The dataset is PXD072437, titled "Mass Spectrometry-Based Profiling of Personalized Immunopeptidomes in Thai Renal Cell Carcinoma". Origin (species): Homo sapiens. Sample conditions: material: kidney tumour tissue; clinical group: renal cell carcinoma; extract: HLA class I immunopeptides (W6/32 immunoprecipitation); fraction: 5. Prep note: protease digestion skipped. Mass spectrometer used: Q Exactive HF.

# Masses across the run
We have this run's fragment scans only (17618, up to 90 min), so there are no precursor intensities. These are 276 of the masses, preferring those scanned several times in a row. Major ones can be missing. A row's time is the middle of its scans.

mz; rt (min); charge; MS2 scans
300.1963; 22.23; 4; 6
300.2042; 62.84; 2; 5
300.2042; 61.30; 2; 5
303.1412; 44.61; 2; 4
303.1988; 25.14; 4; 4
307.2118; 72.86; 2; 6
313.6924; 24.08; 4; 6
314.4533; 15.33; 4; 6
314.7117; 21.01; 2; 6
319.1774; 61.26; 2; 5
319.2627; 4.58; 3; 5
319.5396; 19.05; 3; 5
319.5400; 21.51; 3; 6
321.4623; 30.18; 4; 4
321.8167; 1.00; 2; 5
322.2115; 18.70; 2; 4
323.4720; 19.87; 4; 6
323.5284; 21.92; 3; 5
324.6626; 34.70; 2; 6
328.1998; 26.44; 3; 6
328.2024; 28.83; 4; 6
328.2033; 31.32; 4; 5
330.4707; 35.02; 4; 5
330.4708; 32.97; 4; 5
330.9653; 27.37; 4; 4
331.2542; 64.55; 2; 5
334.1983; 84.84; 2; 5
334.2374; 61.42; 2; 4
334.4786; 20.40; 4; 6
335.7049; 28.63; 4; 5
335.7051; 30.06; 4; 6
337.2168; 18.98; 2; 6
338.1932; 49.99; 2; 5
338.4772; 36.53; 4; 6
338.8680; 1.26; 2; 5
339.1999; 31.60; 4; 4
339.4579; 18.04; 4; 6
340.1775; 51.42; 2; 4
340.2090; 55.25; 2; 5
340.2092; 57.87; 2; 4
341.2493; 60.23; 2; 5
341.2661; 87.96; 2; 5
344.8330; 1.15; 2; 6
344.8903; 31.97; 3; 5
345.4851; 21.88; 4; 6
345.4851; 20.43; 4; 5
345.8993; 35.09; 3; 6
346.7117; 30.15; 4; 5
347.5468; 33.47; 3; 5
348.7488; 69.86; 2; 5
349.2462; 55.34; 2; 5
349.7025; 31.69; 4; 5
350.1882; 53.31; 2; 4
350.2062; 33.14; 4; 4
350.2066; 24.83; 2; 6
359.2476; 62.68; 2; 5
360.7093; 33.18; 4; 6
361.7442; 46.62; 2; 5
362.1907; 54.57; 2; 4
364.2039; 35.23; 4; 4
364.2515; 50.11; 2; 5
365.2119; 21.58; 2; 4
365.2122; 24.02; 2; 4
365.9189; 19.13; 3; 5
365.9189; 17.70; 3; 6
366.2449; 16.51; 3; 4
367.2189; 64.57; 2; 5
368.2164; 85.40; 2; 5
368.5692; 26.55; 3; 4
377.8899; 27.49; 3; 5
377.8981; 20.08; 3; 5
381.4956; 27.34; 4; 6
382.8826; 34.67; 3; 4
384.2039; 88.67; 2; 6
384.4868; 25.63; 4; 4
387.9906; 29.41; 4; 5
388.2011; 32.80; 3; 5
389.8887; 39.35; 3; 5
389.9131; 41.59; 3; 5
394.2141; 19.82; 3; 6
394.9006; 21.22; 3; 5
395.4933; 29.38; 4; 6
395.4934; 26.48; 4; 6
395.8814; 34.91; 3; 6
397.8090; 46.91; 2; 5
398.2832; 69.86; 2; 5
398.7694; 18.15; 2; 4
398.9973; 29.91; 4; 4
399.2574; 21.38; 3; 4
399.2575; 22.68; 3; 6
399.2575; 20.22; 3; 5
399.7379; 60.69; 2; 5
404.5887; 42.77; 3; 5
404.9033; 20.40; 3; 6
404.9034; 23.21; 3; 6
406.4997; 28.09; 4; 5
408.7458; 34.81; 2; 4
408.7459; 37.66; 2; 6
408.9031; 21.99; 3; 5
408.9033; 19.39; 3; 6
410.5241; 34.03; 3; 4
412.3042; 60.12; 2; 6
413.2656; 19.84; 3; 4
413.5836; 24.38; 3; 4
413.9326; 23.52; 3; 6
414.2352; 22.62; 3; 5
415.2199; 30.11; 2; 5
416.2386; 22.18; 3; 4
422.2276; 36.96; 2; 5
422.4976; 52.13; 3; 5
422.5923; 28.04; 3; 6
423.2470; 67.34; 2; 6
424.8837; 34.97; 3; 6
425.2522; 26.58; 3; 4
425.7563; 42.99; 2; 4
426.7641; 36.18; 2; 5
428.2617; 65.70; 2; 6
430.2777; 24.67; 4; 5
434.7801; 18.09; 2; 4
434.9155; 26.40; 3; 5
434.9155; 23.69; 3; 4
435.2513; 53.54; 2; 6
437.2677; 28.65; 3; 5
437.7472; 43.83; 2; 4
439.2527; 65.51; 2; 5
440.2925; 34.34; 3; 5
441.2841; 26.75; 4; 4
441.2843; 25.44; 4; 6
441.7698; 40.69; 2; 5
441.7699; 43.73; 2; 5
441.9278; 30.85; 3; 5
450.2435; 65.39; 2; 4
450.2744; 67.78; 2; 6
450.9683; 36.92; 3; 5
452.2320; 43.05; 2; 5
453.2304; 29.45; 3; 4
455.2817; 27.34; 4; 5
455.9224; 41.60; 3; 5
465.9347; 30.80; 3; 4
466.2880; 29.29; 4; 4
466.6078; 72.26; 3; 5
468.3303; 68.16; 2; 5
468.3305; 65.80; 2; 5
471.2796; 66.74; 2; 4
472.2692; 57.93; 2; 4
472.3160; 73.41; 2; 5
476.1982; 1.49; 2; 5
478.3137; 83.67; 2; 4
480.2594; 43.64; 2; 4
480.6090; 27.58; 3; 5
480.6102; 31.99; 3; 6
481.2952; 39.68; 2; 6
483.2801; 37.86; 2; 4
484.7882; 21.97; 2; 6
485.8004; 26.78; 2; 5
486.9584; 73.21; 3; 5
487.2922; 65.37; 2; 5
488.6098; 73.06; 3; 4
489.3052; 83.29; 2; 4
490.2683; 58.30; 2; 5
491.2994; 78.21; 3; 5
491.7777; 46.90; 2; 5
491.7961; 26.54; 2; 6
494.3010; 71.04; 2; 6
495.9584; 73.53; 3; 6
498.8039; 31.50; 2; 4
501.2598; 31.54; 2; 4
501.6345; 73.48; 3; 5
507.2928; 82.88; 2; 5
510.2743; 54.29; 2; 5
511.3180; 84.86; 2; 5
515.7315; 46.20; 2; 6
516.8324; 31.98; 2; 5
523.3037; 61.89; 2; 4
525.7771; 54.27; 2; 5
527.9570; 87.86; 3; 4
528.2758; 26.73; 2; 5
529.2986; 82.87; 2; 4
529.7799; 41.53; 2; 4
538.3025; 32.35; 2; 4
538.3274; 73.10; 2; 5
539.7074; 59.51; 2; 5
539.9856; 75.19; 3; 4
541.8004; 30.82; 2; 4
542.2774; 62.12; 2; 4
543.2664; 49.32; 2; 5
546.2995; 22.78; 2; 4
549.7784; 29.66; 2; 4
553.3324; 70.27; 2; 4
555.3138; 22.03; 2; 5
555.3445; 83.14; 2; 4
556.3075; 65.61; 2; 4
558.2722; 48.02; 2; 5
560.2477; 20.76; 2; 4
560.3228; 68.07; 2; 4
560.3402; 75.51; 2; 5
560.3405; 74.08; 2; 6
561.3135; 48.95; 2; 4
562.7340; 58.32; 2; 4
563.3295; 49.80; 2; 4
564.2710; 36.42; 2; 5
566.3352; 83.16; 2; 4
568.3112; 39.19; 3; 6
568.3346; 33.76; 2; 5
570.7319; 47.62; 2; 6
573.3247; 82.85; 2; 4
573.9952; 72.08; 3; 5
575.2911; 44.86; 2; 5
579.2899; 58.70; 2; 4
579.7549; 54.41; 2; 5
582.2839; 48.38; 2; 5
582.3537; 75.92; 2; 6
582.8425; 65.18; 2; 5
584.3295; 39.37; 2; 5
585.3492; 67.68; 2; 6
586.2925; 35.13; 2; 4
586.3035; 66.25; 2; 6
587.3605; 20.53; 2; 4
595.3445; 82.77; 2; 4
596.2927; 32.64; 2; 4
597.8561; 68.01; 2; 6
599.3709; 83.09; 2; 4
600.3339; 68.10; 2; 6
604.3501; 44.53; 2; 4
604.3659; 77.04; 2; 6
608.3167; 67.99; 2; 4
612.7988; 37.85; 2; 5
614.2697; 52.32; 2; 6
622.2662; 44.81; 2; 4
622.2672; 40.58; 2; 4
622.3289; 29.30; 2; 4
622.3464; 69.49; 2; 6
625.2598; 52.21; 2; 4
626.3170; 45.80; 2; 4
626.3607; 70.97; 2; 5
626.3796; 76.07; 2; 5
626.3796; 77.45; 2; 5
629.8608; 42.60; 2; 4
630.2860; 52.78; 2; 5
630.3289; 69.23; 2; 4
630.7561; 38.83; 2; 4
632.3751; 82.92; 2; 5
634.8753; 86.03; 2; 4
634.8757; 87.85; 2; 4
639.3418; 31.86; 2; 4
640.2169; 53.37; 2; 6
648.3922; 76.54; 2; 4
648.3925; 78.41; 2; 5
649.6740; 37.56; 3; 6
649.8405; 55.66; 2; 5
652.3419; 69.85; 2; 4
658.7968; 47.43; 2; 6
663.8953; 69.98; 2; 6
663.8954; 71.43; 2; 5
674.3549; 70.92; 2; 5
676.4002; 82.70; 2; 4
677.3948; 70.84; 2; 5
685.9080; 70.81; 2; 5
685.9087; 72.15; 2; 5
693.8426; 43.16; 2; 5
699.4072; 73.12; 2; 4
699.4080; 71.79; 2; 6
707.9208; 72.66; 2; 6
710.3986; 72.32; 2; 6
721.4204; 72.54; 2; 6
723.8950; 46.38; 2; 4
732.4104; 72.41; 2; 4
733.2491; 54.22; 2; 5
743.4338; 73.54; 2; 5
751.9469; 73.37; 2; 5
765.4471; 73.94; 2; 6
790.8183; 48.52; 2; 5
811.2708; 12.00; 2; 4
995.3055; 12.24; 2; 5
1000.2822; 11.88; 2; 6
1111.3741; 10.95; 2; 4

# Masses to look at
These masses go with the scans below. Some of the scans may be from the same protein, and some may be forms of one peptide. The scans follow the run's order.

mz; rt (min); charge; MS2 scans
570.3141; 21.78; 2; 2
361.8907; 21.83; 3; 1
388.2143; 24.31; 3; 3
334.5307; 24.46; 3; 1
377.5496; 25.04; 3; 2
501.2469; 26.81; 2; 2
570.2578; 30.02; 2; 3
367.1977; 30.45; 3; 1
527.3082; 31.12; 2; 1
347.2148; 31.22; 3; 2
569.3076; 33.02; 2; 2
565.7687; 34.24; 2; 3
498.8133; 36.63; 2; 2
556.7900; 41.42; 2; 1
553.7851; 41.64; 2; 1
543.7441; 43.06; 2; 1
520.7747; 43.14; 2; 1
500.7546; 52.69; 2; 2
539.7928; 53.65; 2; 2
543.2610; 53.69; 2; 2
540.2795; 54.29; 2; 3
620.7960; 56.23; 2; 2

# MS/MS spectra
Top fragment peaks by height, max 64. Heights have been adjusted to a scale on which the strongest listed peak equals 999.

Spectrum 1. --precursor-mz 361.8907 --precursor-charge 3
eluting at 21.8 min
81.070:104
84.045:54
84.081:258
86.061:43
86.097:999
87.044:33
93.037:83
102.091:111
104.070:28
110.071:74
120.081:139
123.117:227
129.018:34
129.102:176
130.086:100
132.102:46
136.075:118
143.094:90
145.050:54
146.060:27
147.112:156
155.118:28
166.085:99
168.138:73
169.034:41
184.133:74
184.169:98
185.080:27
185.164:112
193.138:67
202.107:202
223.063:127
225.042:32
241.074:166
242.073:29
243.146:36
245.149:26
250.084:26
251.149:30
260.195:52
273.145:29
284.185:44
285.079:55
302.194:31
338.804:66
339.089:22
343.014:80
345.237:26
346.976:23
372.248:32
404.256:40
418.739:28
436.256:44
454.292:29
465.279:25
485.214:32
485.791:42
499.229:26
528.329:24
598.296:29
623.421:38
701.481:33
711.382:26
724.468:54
Peptide call: LVM[Oxidation]THLILK
Conf.: near certain, 98%
Could also be: none
Source protein: Condensin complex subunit 1 (NCAPD2, Q15021)
Fragment annotation:
imm K-NH3	84.081
imm L/I	86.097
imm H	110.071
y1-H2O	129.102
y1-NH3	130.086
y1	147.112
a2	185.164
y2	260.195
y7-CH4SO^2+	404.256
y7^2+	436.256
int THLI	465.279
int VM[Oxidation]TH	485.214
y8^2+	485.791
int M[Oxidation]THL	499.229
b5	598.296
y5	623.421
b6	711.382
y6	724.468

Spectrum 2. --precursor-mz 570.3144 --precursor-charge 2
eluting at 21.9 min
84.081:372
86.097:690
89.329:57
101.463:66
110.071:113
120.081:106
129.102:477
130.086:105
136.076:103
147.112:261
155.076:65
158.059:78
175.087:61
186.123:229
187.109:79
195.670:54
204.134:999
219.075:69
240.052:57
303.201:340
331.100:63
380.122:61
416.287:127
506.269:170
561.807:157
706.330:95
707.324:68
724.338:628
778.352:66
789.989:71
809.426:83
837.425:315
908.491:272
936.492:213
Peptide call: YEFAGRLVGK
Conf.: likely, 80%
Could also be: none
Source protein: Apoptosis-resistant E3 ubiquitin protein ligase 1 (AREL1, O15033), if the peptide is right
Fragment annotation:
imm K-NH3	84.081
imm L/I	86.097
imm F	120.081
y1-H2O	129.102
y1-NH3	130.086
imm Y	136.076
y1	147.112
y2-H2O	186.123
y2-NH3	187.109
y2	204.134
y3	303.201
y4	416.287
b6-H2O	706.330
b6-H2O iso1	707.324
b6	724.338
a7	809.426
b7	837.425
a8	908.491
b8	936.492

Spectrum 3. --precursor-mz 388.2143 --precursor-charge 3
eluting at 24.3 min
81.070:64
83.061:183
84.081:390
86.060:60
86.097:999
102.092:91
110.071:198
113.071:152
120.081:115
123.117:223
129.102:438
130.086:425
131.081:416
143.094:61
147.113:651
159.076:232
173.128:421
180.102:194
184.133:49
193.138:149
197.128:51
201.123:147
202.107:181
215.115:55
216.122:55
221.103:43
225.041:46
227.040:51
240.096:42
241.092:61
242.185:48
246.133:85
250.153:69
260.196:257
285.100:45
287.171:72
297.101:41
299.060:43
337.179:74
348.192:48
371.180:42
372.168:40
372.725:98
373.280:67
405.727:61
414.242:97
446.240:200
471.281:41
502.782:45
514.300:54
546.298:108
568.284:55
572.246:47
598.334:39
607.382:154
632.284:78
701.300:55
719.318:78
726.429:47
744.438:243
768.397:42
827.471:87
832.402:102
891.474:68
Peptide call: ASLM[Oxidation]HSFILK
Conf.: near certain, 99%
Could also be: none
Source protein: Dynein light chain roadblock-type 1 (DYNLRB1, Q9NP97)
Fragment annotation:
imm K-NH3	84.081
imm L/I	86.097
imm H	110.071
imm F	120.081
y1-H2O	129.102
y1-NH3	130.086
a2	131.081
y1	147.113
b2	159.076
int SL-CO	173.128
int SL	201.123
y2-H2O	242.185
y2	260.196
int M[Oxidation]H	285.100
int SFI	348.192
int HSF	372.168
y6^2+	372.725
y3	373.280
y7-CH4SO^2+	414.242
y7^2+	446.240
y8^2+	502.782
y9-CH4SO^2+	514.300
y9^2+	546.298
y5	607.382
y6-H2O	726.429
y6	744.438
y7-CH4SO	827.471
y7	891.474

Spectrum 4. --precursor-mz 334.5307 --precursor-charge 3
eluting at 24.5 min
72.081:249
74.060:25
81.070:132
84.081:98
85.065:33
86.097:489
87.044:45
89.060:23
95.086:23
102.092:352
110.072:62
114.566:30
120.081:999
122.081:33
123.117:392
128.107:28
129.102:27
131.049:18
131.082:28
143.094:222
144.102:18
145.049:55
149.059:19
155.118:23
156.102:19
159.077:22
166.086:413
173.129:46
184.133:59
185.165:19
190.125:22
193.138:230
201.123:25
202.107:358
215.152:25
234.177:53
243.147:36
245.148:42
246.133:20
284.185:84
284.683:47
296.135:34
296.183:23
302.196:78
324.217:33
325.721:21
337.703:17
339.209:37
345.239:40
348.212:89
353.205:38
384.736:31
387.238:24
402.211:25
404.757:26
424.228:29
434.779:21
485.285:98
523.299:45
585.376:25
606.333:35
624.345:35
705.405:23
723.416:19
Peptide call: GTHKVTVLF
Conf.: near certain, 99%
Could also be: none
Source protein: Filamin-A (FLNA, P21333)
Fragment annotation:
imm V	72.081
imm T	74.060
imm K-NH3	84.081
imm L/I	86.097
imm H	110.072
imm F	120.081
a2	131.082
b2	159.077
y1	166.086
int VT-CO	173.129
int VT	201.123
b3	296.135
b7-H2O^2+	353.205
b4	424.228
b5	523.299
b6-H2O	606.333
b6	624.345
b7-H2O	705.405
b7	723.416

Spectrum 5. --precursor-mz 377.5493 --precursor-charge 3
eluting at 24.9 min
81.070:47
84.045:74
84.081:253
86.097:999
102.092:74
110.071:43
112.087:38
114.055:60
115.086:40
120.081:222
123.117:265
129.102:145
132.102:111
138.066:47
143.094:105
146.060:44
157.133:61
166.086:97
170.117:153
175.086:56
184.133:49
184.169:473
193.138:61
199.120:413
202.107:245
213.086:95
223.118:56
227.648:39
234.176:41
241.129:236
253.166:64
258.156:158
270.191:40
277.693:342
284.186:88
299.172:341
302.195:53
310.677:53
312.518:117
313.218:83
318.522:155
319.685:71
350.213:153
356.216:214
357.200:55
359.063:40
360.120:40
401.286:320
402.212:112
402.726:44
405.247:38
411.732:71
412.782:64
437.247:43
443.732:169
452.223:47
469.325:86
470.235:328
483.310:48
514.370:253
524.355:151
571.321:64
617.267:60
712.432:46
Peptide call: TRPDM[Oxidation]IRIL
Conf.: near certain, 99%
Could also be: none
Source protein: Protein DOP1A (DOP1A, Q5JWR5)
Fragment annotation:
imm L/I	86.097
imm R-NH3	112.087
y1	132.102
b2-NH3	241.129
b2	258.156
precursor-CH4SO^3+	356.216
int PDM[Oxidation]	360.120
y3	401.286
y7-CH4SO^2+	405.247
y7^2+	437.247
b7^2+	443.732
b4-H2O	452.223
b4	470.235
y4	514.370
b5	617.267
y6-CH4SO	712.432

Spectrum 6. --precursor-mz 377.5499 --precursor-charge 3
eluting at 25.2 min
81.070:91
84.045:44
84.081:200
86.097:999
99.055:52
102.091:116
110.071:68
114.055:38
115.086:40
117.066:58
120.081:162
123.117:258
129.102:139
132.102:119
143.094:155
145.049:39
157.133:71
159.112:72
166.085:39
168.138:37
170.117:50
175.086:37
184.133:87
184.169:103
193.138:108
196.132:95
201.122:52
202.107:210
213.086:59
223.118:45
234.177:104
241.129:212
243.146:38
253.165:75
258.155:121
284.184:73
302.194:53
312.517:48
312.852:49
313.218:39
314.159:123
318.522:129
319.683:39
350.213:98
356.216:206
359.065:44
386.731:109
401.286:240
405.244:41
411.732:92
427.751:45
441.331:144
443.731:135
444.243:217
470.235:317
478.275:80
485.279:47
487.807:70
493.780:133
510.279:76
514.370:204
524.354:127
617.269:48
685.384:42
The same precursor as scan 5 and at about the same time. The peaks in common include scan 5's b2, b4, b5, b7^2+, y1, y3 and y4.
Peptide call: TRPDM[Oxidation]IRIL
Conf.: near certain, 99%
Could also be: none
Source protein: Protein DOP1A (DOP1A, Q5JWR5)
Fragment annotation:
imm L/I	86.097
y1	132.102
b2-NH3	241.129
b2	258.155
precursor-CH4SO^3+	356.216
y3	401.286
b7^2+	443.731
b4	470.235
y4	514.370
b5	617.269

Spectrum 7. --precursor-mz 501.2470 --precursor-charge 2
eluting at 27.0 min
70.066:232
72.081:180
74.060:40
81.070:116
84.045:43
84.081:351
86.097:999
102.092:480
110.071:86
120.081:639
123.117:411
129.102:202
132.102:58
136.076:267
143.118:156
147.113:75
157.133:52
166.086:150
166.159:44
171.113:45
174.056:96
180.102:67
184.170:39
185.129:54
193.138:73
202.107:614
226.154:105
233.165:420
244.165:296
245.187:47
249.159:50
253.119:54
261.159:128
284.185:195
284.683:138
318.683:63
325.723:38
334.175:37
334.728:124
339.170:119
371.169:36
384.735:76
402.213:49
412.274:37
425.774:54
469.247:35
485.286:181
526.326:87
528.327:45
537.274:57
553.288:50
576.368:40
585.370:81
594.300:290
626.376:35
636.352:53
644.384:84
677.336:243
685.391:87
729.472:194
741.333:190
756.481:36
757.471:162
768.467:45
Peptide call: FLM[Oxidation]GASRGF
Conf.: near certain, 99%
Could also be: none
Source protein: Sodium-dependent phosphate transport protein 4 (SLC17A3, O00476)
Fragment annotation:
imm L/I	86.097
imm F	120.081
y1	166.086
a2	233.165
b2	261.159
y7-CH4SO^2+	339.170
y7^2+	371.169
precursor-CH4SO^2+	469.247
y5	537.274
y6	594.300
y7-CH4SO	677.336
y7	741.333

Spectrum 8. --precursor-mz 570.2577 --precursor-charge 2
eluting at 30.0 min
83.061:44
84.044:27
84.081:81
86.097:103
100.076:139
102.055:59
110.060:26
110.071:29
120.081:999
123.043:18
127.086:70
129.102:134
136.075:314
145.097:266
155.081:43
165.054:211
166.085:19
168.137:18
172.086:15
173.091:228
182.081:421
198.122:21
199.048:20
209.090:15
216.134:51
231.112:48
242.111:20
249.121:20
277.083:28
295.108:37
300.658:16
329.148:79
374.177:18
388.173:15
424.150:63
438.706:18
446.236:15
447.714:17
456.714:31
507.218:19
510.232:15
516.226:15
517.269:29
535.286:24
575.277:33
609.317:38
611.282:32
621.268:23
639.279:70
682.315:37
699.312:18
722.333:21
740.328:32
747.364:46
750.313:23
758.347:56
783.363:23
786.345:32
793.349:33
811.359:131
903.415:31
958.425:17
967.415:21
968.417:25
Peptide call: ATSKFM[Oxidation]EFY
Conf.: near certain, 99%
Could also be: none
Source protein: Endothelin-1 receptor (EDNRA, P25101)
Fragment annotation:
imm E-H2O	84.044
imm K-NH3	84.081
imm E	102.055
imm F	120.081
imm Y	136.075
a2	145.097
b2-H2O	155.081
b2	173.091
y1	182.081
int SK-H2O	198.122
int SK	216.134
b3-H2O	242.111
int M[Oxidation]E	277.083
int FM[Oxidation]	295.108
y2	329.148
int FM[Oxidation]E	424.150
int SKFM[Oxidation]	510.232
b5-H2O	517.269
b5	535.286
b6	682.315
b7-CH4SO	747.364
a7	783.363
b7-H2O	793.349
b7	811.359
y7-CH4SO	903.415
b8	958.425
y7	967.415
y7 iso1	968.417

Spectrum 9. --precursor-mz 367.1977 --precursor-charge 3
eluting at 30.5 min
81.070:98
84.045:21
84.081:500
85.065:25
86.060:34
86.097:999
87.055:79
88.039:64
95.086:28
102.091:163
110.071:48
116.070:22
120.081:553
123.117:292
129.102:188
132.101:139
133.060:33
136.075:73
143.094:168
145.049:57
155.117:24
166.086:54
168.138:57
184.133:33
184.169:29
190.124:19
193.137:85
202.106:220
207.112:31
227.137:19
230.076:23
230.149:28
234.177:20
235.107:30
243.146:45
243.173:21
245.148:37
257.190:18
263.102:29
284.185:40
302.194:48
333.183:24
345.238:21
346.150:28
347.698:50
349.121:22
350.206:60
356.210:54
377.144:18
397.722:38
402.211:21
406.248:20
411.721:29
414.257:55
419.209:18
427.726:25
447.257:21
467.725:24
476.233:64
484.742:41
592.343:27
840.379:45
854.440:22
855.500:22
Peptide call: KTKSFFDNI
Conf.: near certain, 98%
Could also be: none
Source protein: Protein LSM14 homolog A (LSM14A, Q8ND56)
Fragment annotation:
imm K-NH3	84.081
imm L/I	86.097
imm N	87.055
imm D	88.039
imm F	120.081
y1	132.101
b2	230.149
int FDN	377.144
b7-NH3^2+	419.209
b7^2+	427.726
b8-NH3^2+	476.233
b8^2+	484.742
b5	592.343
b7	854.440

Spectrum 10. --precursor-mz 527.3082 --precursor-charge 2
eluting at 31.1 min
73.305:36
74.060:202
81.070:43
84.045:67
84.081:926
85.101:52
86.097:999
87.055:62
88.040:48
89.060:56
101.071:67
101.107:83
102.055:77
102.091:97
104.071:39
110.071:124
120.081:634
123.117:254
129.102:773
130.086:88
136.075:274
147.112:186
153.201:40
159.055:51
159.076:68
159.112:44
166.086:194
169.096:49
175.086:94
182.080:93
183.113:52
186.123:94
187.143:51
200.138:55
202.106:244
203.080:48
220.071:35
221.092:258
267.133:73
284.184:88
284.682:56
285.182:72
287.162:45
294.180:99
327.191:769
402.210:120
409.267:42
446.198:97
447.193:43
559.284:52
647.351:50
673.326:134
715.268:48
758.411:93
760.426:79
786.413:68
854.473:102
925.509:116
Peptide call: KAFSVNIFK
Conf.: near certain, 99%
Could also be: none
Source protein: Lysosome-associated membrane glycoprotein 1 (LAMP1, P11279)
Fragment annotation:
imm K-NH3	84.081
imm L/I	86.097
imm N	87.055
a1	101.107
imm F	120.081
y1-H2O	129.102
y1-NH3	130.086
y1	147.112
b2-NH3	183.113
b2	200.138
y2	294.180
b6	647.351
b7	760.426
y7	854.473
y8	925.509

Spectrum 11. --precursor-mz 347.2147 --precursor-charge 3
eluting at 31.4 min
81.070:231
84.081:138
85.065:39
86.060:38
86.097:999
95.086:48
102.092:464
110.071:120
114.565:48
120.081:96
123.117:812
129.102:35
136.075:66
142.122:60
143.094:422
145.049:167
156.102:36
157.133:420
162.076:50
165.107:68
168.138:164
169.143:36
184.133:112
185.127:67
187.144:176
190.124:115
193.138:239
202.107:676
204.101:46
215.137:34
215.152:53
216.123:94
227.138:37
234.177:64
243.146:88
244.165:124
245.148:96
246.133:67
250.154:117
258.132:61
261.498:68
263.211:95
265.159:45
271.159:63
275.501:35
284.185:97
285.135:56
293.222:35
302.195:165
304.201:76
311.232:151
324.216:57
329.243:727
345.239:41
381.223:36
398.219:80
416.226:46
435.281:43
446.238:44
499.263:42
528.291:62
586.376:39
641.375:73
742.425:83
Peptide call: AILTIFHPK
Conf.: near certain, 99%
Could also be: none
Source protein: Rho-related GTP-binding protein RhoJ (RHOJ, Q9H4E5)
Fragment annotation:
imm K-NH3	84.081
imm L/I	86.097
imm H	110.071
imm F	120.081
y1-H2O	129.102
a2	157.133
b2	185.127
y2-NH3	227.138
y2	244.165
y3	381.223
int IFH	398.219
int TIFH	499.263
y4	528.291
y5	641.375
y6	742.425

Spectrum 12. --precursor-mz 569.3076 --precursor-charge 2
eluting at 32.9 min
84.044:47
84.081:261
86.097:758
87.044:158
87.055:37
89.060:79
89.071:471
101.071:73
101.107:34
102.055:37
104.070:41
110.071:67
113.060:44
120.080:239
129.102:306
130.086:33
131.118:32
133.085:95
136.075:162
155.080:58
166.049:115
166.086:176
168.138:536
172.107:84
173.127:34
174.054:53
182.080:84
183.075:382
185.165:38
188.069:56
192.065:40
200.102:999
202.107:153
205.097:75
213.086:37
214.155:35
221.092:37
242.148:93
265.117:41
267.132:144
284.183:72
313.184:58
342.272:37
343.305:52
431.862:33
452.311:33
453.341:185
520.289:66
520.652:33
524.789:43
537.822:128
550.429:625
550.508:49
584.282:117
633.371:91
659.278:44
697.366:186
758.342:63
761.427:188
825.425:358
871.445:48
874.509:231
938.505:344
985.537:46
Peptide call: AQIQIRVM[Oxidation]Y
Conf.: near certain, 99%
Could also be: none
Source protein: Macrosialin (CD68, P34810)
Fragment annotation:
imm Q-NH3	84.044
imm L/I	86.097
imm Q	101.071
imm Y	136.075
a2	172.107
y1	182.080
b2-NH3	183.075
b2	200.102
y2-CH4SO	265.117
b3	313.184
y4-CH4SO	520.289
y4	584.282
y5-CH4SO	633.371
y5	697.366
y6-CH4SO	761.427
y6	825.425
y7-CH4SO	874.509
y7	938.505

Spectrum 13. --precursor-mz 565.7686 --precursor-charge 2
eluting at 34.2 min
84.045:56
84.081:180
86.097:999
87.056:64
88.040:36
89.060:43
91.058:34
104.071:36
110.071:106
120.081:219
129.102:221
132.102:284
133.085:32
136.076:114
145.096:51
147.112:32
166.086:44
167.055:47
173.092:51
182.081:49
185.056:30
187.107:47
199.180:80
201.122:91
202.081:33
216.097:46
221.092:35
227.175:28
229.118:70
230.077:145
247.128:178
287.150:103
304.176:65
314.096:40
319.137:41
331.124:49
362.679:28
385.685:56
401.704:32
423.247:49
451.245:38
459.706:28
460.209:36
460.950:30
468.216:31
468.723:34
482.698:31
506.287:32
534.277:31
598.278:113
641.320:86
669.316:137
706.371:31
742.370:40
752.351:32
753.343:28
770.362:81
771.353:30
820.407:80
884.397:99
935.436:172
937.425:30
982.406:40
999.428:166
Peptide call: FRFM[Oxidation]ATNDL
Conf.: near certain, 99%
Could also be: none
Source protein: Cullin-associated NEDD8-dissociated protein 1 (CAND1, Q86VP6)
Fragment annotation:
imm L/I	86.097
imm N	87.056
imm D	88.040
imm F	120.081
y1	132.102
int AT-CO	145.096
int AT	173.092
int ND-CO	202.081
int TN	216.097
y2-H2O	229.118
int ND	230.077
y2	247.128
b2-NH3	287.150
b2	304.176
int TND	331.124
b6^2+	385.685
a3	423.247
b3	451.245
b4-CH4SO	534.277
b4	598.278
a5	641.320
b5	669.316
b6-CH4SO	706.371
a6	742.370
b6-H2O	752.351
b6-NH3	753.343
b6	770.362
b6 iso1	771.353
b7-CH4SO	820.407
b7	884.397
b8-CH4SO	935.436
b8-NH3	982.406
b8	999.428

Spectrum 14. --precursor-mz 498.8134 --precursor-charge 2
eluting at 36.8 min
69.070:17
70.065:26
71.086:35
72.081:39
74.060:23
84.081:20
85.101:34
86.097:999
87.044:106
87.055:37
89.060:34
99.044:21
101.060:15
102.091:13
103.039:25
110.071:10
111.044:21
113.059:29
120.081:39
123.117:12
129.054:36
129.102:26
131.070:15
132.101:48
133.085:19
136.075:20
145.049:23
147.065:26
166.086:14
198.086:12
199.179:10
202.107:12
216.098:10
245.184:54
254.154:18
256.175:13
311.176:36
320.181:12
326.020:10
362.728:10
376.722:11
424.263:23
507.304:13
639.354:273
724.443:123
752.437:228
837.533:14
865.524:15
Peptide call: RVPATNLIL
Conf.: near certain, 99%
Could also be: none
Source protein: Acyl-CoA dehydrogenase family member 11 (ACAD11, Q709F0)
Fragment annotation:
imm P	70.065
imm V	72.081
imm T	74.060
imm L/I	86.097
imm N	87.055
y1	132.101
int TN-H2O	198.086
int TN	216.098
y2	245.184
b5-H2O^2+	254.154
b2	256.175
b6-H2O^2+	311.176
b6^2+	320.181
b7^2+	376.722
b4	424.263
b5-H2O	507.304
b6	639.354
a7	724.443
b7	752.437
a8	837.533
b8	865.524

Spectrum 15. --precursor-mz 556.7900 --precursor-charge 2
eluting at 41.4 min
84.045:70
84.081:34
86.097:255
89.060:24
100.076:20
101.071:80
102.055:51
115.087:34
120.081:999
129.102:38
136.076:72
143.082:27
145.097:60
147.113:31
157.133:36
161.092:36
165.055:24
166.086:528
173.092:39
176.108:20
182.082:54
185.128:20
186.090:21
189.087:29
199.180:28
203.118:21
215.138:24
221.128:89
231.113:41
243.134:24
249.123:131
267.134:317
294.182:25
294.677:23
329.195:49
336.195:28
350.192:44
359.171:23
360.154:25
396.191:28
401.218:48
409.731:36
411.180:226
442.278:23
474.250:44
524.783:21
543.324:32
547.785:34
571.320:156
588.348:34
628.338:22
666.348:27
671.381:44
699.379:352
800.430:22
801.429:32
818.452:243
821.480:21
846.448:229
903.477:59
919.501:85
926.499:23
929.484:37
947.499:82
Peptide call: ATRLEQFTF
Conf.: near certain, 99%
Could also be: none
Source protein: Aggrecan core protein (ACAN, P16112)
Fragment annotation:
imm E-H2O	84.045
imm L/I	86.097
imm Q	101.071
imm E	102.055
imm F	120.081
a2	145.097
y1	166.086
b2	173.092
int LE-CO	215.138
int LE	243.134
y2-H2O	249.123
y2	267.134
b3	329.195
b6^2+	350.192
y3-H2O	396.191
b4	442.278
b8^2+	474.250
a5	543.324
precursor-H2O^2+	547.785
b5	571.320
a6	671.381
b6	699.379
a7	818.452
b7	846.448
a8	919.501
b8-H2O	929.484
b8	947.499

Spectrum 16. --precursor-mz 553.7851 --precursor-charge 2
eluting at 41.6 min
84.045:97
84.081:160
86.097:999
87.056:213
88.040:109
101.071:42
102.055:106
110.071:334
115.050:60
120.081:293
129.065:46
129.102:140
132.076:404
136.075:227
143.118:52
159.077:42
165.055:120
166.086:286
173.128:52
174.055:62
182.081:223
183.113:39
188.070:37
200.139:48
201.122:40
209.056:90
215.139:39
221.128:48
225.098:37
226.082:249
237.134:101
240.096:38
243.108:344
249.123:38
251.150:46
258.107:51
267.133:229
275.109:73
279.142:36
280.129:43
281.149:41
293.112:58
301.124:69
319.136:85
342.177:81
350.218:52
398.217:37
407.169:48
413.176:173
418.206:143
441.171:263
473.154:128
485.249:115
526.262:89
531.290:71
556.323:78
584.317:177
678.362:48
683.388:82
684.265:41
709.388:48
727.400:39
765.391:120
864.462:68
Peptide call: NQVSFLHVY
Conf.: near certain, 99%
Could also be: none
Source protein: Very long chain fatty acid elongase 4 (ELOVL4, Q9GZR5)
Fragment annotation:
imm Q-NH3	84.045
imm L/I	86.097
a1	87.056
imm Q	101.071
imm H	110.071
imm F	120.081
imm Y	136.075
y1	182.081
b2-H2O	225.098
b2-NH3	226.082
int HV	237.134
b2	243.108
int LH	251.150
y2	281.149
b3	342.177
int LHV	350.218
int FLH	398.217
y3	418.206
int SFLH	485.249
y4	531.290
y5	678.362
y6	765.391
y7	864.462

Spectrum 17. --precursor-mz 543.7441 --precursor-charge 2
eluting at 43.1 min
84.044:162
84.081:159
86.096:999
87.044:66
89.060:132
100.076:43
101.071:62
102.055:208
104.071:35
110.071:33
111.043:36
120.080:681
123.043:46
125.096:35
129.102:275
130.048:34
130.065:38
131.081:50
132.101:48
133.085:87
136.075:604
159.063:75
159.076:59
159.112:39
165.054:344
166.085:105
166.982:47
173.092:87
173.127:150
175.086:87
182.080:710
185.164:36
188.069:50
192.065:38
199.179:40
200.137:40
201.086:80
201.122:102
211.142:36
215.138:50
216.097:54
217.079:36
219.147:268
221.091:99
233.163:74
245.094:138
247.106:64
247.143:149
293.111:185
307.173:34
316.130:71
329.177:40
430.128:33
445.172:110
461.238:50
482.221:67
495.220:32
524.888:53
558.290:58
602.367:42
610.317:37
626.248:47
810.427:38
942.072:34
Peptide call: FVVDPM[Oxidation]AEY
Conf.: near certain, 99%
Could also be: none
Source protein: Receptor-type tyrosine-protein phosphatase F (PTPRF, P10586) (or a close relative)
Fragment annotation:
imm E-H2O	84.044
imm E	102.055
imm F	120.080
imm Y	136.075
y1	182.080
a2	219.147
b2	247.143
y2-H2O	293.111
int PM[Oxidation]A	316.130
int PM[Oxidation]AE	445.172
b4	461.238
b5	558.290
y5	626.248

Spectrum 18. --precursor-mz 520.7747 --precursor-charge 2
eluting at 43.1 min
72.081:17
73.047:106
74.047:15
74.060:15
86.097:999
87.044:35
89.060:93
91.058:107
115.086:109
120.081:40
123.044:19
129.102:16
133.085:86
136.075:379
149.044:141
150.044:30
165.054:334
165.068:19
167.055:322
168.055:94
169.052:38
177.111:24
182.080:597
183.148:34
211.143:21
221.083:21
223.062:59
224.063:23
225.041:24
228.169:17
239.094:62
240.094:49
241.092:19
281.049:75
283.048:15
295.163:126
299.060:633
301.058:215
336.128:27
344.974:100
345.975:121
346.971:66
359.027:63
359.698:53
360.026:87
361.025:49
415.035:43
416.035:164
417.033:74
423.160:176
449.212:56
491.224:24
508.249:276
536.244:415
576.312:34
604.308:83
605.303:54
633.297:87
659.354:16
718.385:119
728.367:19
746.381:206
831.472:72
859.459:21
Peptide call: TAHEPPLLY
Conf.: near certain, 98%
Could also be: none
Source protein: Arylsulfatase A (ARSA, P15289)
Fragment annotation:
a1	74.060
imm L/I	86.097
imm Y	136.075
y1	182.080
y2	295.163
a5	508.249
b5	536.244
a6	605.303
b6	633.297
a7	718.385
b7-H2O	728.367
b7	746.381
a8	831.472
b8	859.459

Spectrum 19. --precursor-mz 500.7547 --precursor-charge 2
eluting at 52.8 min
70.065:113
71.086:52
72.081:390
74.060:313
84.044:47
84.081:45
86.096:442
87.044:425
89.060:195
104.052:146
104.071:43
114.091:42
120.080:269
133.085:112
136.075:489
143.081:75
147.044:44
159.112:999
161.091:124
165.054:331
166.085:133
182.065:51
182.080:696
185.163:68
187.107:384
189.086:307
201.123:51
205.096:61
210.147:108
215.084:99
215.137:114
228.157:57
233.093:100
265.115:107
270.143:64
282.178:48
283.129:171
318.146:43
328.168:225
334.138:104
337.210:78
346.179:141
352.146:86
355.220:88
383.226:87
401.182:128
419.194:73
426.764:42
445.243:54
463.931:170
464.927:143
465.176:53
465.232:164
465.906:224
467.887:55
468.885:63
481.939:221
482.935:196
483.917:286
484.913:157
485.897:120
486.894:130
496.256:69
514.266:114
Peptide call: SVMTLVSTY
Conf.: near certain, 99%
Could also be: none
Source protein: Translocon-associated protein subunit gamma (SSR3, Q9UNL2)
Fragment annotation:
imm V	72.081
imm T	74.060
imm L/I	86.096
imm M	104.052
imm Y	136.075
a2	159.112
int ST-CO	161.091
y1	182.080
b2	187.107
int ST	189.086
int MT-CO	205.096
int MT-H2O	215.084
int TL	215.137
int MT	233.093
y2-H2O	265.115
y2	283.129
b3	318.146
int MTL-H2O	328.168
int MTL	346.179
y3-H2O	352.146
b4-H2O	401.182
b4	419.194
int VMTL	445.243
b5-H2O	514.266

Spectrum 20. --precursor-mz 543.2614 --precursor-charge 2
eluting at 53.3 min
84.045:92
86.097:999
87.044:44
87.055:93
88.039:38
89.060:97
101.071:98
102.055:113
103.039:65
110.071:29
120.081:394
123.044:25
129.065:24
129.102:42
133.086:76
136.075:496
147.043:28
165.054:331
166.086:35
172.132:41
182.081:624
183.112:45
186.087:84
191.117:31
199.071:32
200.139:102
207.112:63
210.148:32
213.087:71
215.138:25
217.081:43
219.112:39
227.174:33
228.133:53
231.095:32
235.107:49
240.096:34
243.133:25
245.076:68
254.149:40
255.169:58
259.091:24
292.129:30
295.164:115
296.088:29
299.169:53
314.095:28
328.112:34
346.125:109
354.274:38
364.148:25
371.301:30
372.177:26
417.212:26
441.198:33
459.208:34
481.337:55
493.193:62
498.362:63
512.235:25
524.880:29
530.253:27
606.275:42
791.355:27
Peptide call: FSEELANLY
Conf.: near certain, 99%
Could also be: none
Source protein: Protein bicaudal D homolog 2 (BICD2, Q8TD16)
Fragment annotation:
imm E-H2O	84.045
imm L/I	86.097
imm N	87.055
imm E	102.055
imm F	120.081
imm Y	136.075
y1	182.081
int AN	186.087
int SE-H2O	199.071
int NL-CO	200.139
a2	207.112
int EL-CO	215.138
int SE	217.081
int NL	228.133
int EE-CO	231.095
b2	235.107
int EL	243.133
int EE	259.091
y2	295.164
int LAN	299.169
int SEE-H2O	328.112
int SEE	346.125
b3	364.148
int EEL	372.177
int SEEL	459.208
b4	493.193
b5	606.275
b7	791.355

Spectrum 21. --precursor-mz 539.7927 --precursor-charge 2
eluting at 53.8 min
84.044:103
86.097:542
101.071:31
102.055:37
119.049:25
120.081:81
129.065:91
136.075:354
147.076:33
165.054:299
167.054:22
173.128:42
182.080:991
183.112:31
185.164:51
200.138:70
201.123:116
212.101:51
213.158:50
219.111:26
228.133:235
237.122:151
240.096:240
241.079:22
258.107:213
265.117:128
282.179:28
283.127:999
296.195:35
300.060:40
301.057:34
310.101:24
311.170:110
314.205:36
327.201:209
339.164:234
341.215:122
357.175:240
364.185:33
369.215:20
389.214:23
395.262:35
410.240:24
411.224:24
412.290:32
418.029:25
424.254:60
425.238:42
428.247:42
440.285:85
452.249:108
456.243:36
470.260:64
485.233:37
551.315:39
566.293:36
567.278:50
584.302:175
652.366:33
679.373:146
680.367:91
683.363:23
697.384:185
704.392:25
Peptide call: EQVINLVTY
Conf.: near certain, 99%
Could also be: none
Source protein: Sterile alpha motif domain-containing protein 9-like (SAMD9L, Q8IVG5)
Fragment annotation:
imm E-H2O	84.044
imm L/I	86.097
imm Q	101.071
a1	102.055
imm Y	136.075
int VT-CO	173.128
y1	182.080
int VT-H2O	183.112
int VI-CO	185.164
int QV-CO	200.138
int VT	201.123
int VI	213.158
int QV	228.133
b2-H2O	240.096
b2-NH3	241.079
b2	258.107
y2-H2O	265.117
y2	283.127
int LVT-H2O	296.195
int LVT	314.205
int VIN	327.201
b3-H2O	339.164
int QVI	341.215
b3	357.175
y3-H2O	364.185
int NLVT	428.247
int VINL	440.285
b4-H2O	452.249
b4	470.260
b5-H2O	566.293
b5-NH3	567.278
b5	584.302
b6-H2O	679.373
b6-H2O iso1	680.367
b6	697.384
y6-H2O	704.392

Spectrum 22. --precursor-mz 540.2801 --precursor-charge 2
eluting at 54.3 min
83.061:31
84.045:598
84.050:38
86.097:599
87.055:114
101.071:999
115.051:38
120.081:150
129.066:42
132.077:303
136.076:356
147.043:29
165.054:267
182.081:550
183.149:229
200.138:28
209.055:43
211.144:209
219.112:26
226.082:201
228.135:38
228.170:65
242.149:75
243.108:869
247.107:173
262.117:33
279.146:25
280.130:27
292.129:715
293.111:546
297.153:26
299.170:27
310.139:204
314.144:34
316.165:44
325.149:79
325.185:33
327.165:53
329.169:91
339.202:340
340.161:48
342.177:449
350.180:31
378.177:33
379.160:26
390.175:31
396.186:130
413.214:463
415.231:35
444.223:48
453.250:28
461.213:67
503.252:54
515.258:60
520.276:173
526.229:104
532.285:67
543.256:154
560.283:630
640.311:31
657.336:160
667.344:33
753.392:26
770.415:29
Peptide call: NQVAFPLQY
Conf.: near certain, 99%
Could also be: none
Source protein: Splicing factor 3B subunit 3 (SF3B3, Q15393)
Fragment annotation:
imm Q-NH3	84.045
imm L/I	86.097
a1	87.055
imm Q	101.071
imm F	120.081
imm Y	136.076
y1	182.081
int PL-CO	183.149
int QV-CO	200.138
int PL	211.144
int AF	219.112
b2-NH3	226.082
int QV	228.135
int LQ	242.149
b2	243.108
y2-H2O	292.129
y2-NH3	293.111
int QVA	299.170
y2	310.139
int AFP	316.165
b3-NH3	325.149
int PLQ	339.202
b3	342.177
b4-NH3	396.186
b4	413.214
int VAFP	415.231
y4-NH3	503.252
y4	520.276
a5	532.285
b5-NH3	543.256
b5	560.283
b6-NH3	640.311
b6	657.336
y5	667.344
b7-NH3	753.392
b7	770.415

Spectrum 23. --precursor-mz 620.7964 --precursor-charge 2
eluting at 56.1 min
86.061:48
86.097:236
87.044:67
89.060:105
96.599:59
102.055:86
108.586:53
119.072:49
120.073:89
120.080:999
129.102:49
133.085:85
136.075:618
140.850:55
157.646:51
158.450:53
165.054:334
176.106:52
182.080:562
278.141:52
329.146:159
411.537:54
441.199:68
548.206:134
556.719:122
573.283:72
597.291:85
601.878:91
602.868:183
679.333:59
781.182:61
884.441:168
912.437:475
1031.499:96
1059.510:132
Peptide call: [Gln->pyro-Glu]-QLDTRVSEFY
Conf.: very likely, 90%
Could also be: none
Source protein: Probable bifunctional dTTP/UTP pyrophosphatase/methyltransferase protein (ASMTL, O95671)
Fragment annotation:
imm L/I	86.097
imm E	102.055
imm F	120.080
imm Y	136.075
y1	182.080
y2	329.146
b4	441.199
b5	597.291
b6-NH3	679.333
a8	884.441
b8	912.437
a9	1031.499
b9	1059.510

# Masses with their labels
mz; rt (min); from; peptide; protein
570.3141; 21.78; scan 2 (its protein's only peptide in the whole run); YEFAGRLVGK (uncertain); AREL1, if the peptide is right (rests on one peptide)
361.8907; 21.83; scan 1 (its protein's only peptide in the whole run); LVM[Oxidation]THLILK; NCAPD2 (rests on one peptide)
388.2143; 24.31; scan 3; ASLM[Oxidation]HSFILK; DYNLRB1
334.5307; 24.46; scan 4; GTHKVTVLF; FLNA
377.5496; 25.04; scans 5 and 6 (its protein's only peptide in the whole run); TRPDM[Oxidation]IRIL; DOP1A (rests on one peptide)
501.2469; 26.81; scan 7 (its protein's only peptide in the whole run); FLM[Oxidation]GASRGF; SLC17A3 (rests on one peptide)
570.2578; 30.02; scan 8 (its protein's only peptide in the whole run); ATSKFM[Oxidation]EFY; EDNRA (rests on one peptide)
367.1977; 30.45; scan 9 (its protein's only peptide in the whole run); KTKSFFDNI; LSM14A (rests on one peptide)
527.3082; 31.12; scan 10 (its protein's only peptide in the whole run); KAFSVNIFK; LAMP1 (rests on one peptide)
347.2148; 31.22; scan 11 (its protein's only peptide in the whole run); AILTIFHPK; RHOJ (rests on one peptide)
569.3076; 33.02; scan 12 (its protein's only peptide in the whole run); AQIQIRVM[Oxidation]Y; CD68 (rests on one peptide)
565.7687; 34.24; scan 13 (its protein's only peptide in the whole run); FRFM[Oxidation]ATNDL; CAND1 (rests on one peptide)
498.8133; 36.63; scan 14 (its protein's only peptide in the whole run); RVPATNLIL; ACAD11 (rests on one peptide)
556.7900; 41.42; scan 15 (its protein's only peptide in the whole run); ATRLEQFTF; ACAN (rests on one peptide)
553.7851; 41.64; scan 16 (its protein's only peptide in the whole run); NQVSFLHVY; ELOVL4 (rests on one peptide)
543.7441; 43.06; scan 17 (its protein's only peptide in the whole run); FVVDPM[Oxidation]AEY; PTPRF (or a close relative) (rests on one peptide)
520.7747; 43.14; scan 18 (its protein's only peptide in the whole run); TAHEPPLLY; ARSA (rests on one peptide)
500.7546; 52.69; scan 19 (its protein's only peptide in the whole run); SVMTLVSTY; SSR3 (rests on one peptide)
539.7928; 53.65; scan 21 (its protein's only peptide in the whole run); EQVINLVTY; SAMD9L (rests on one peptide)
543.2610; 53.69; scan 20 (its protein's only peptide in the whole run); FSEELANLY; BICD2 (rests on one peptide)
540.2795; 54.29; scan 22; NQVAFPLQY; SF3B3
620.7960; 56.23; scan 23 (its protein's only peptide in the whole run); [Gln->pyro-Glu]-QLDTRVSEFY; ASMTL (rests on one peptide)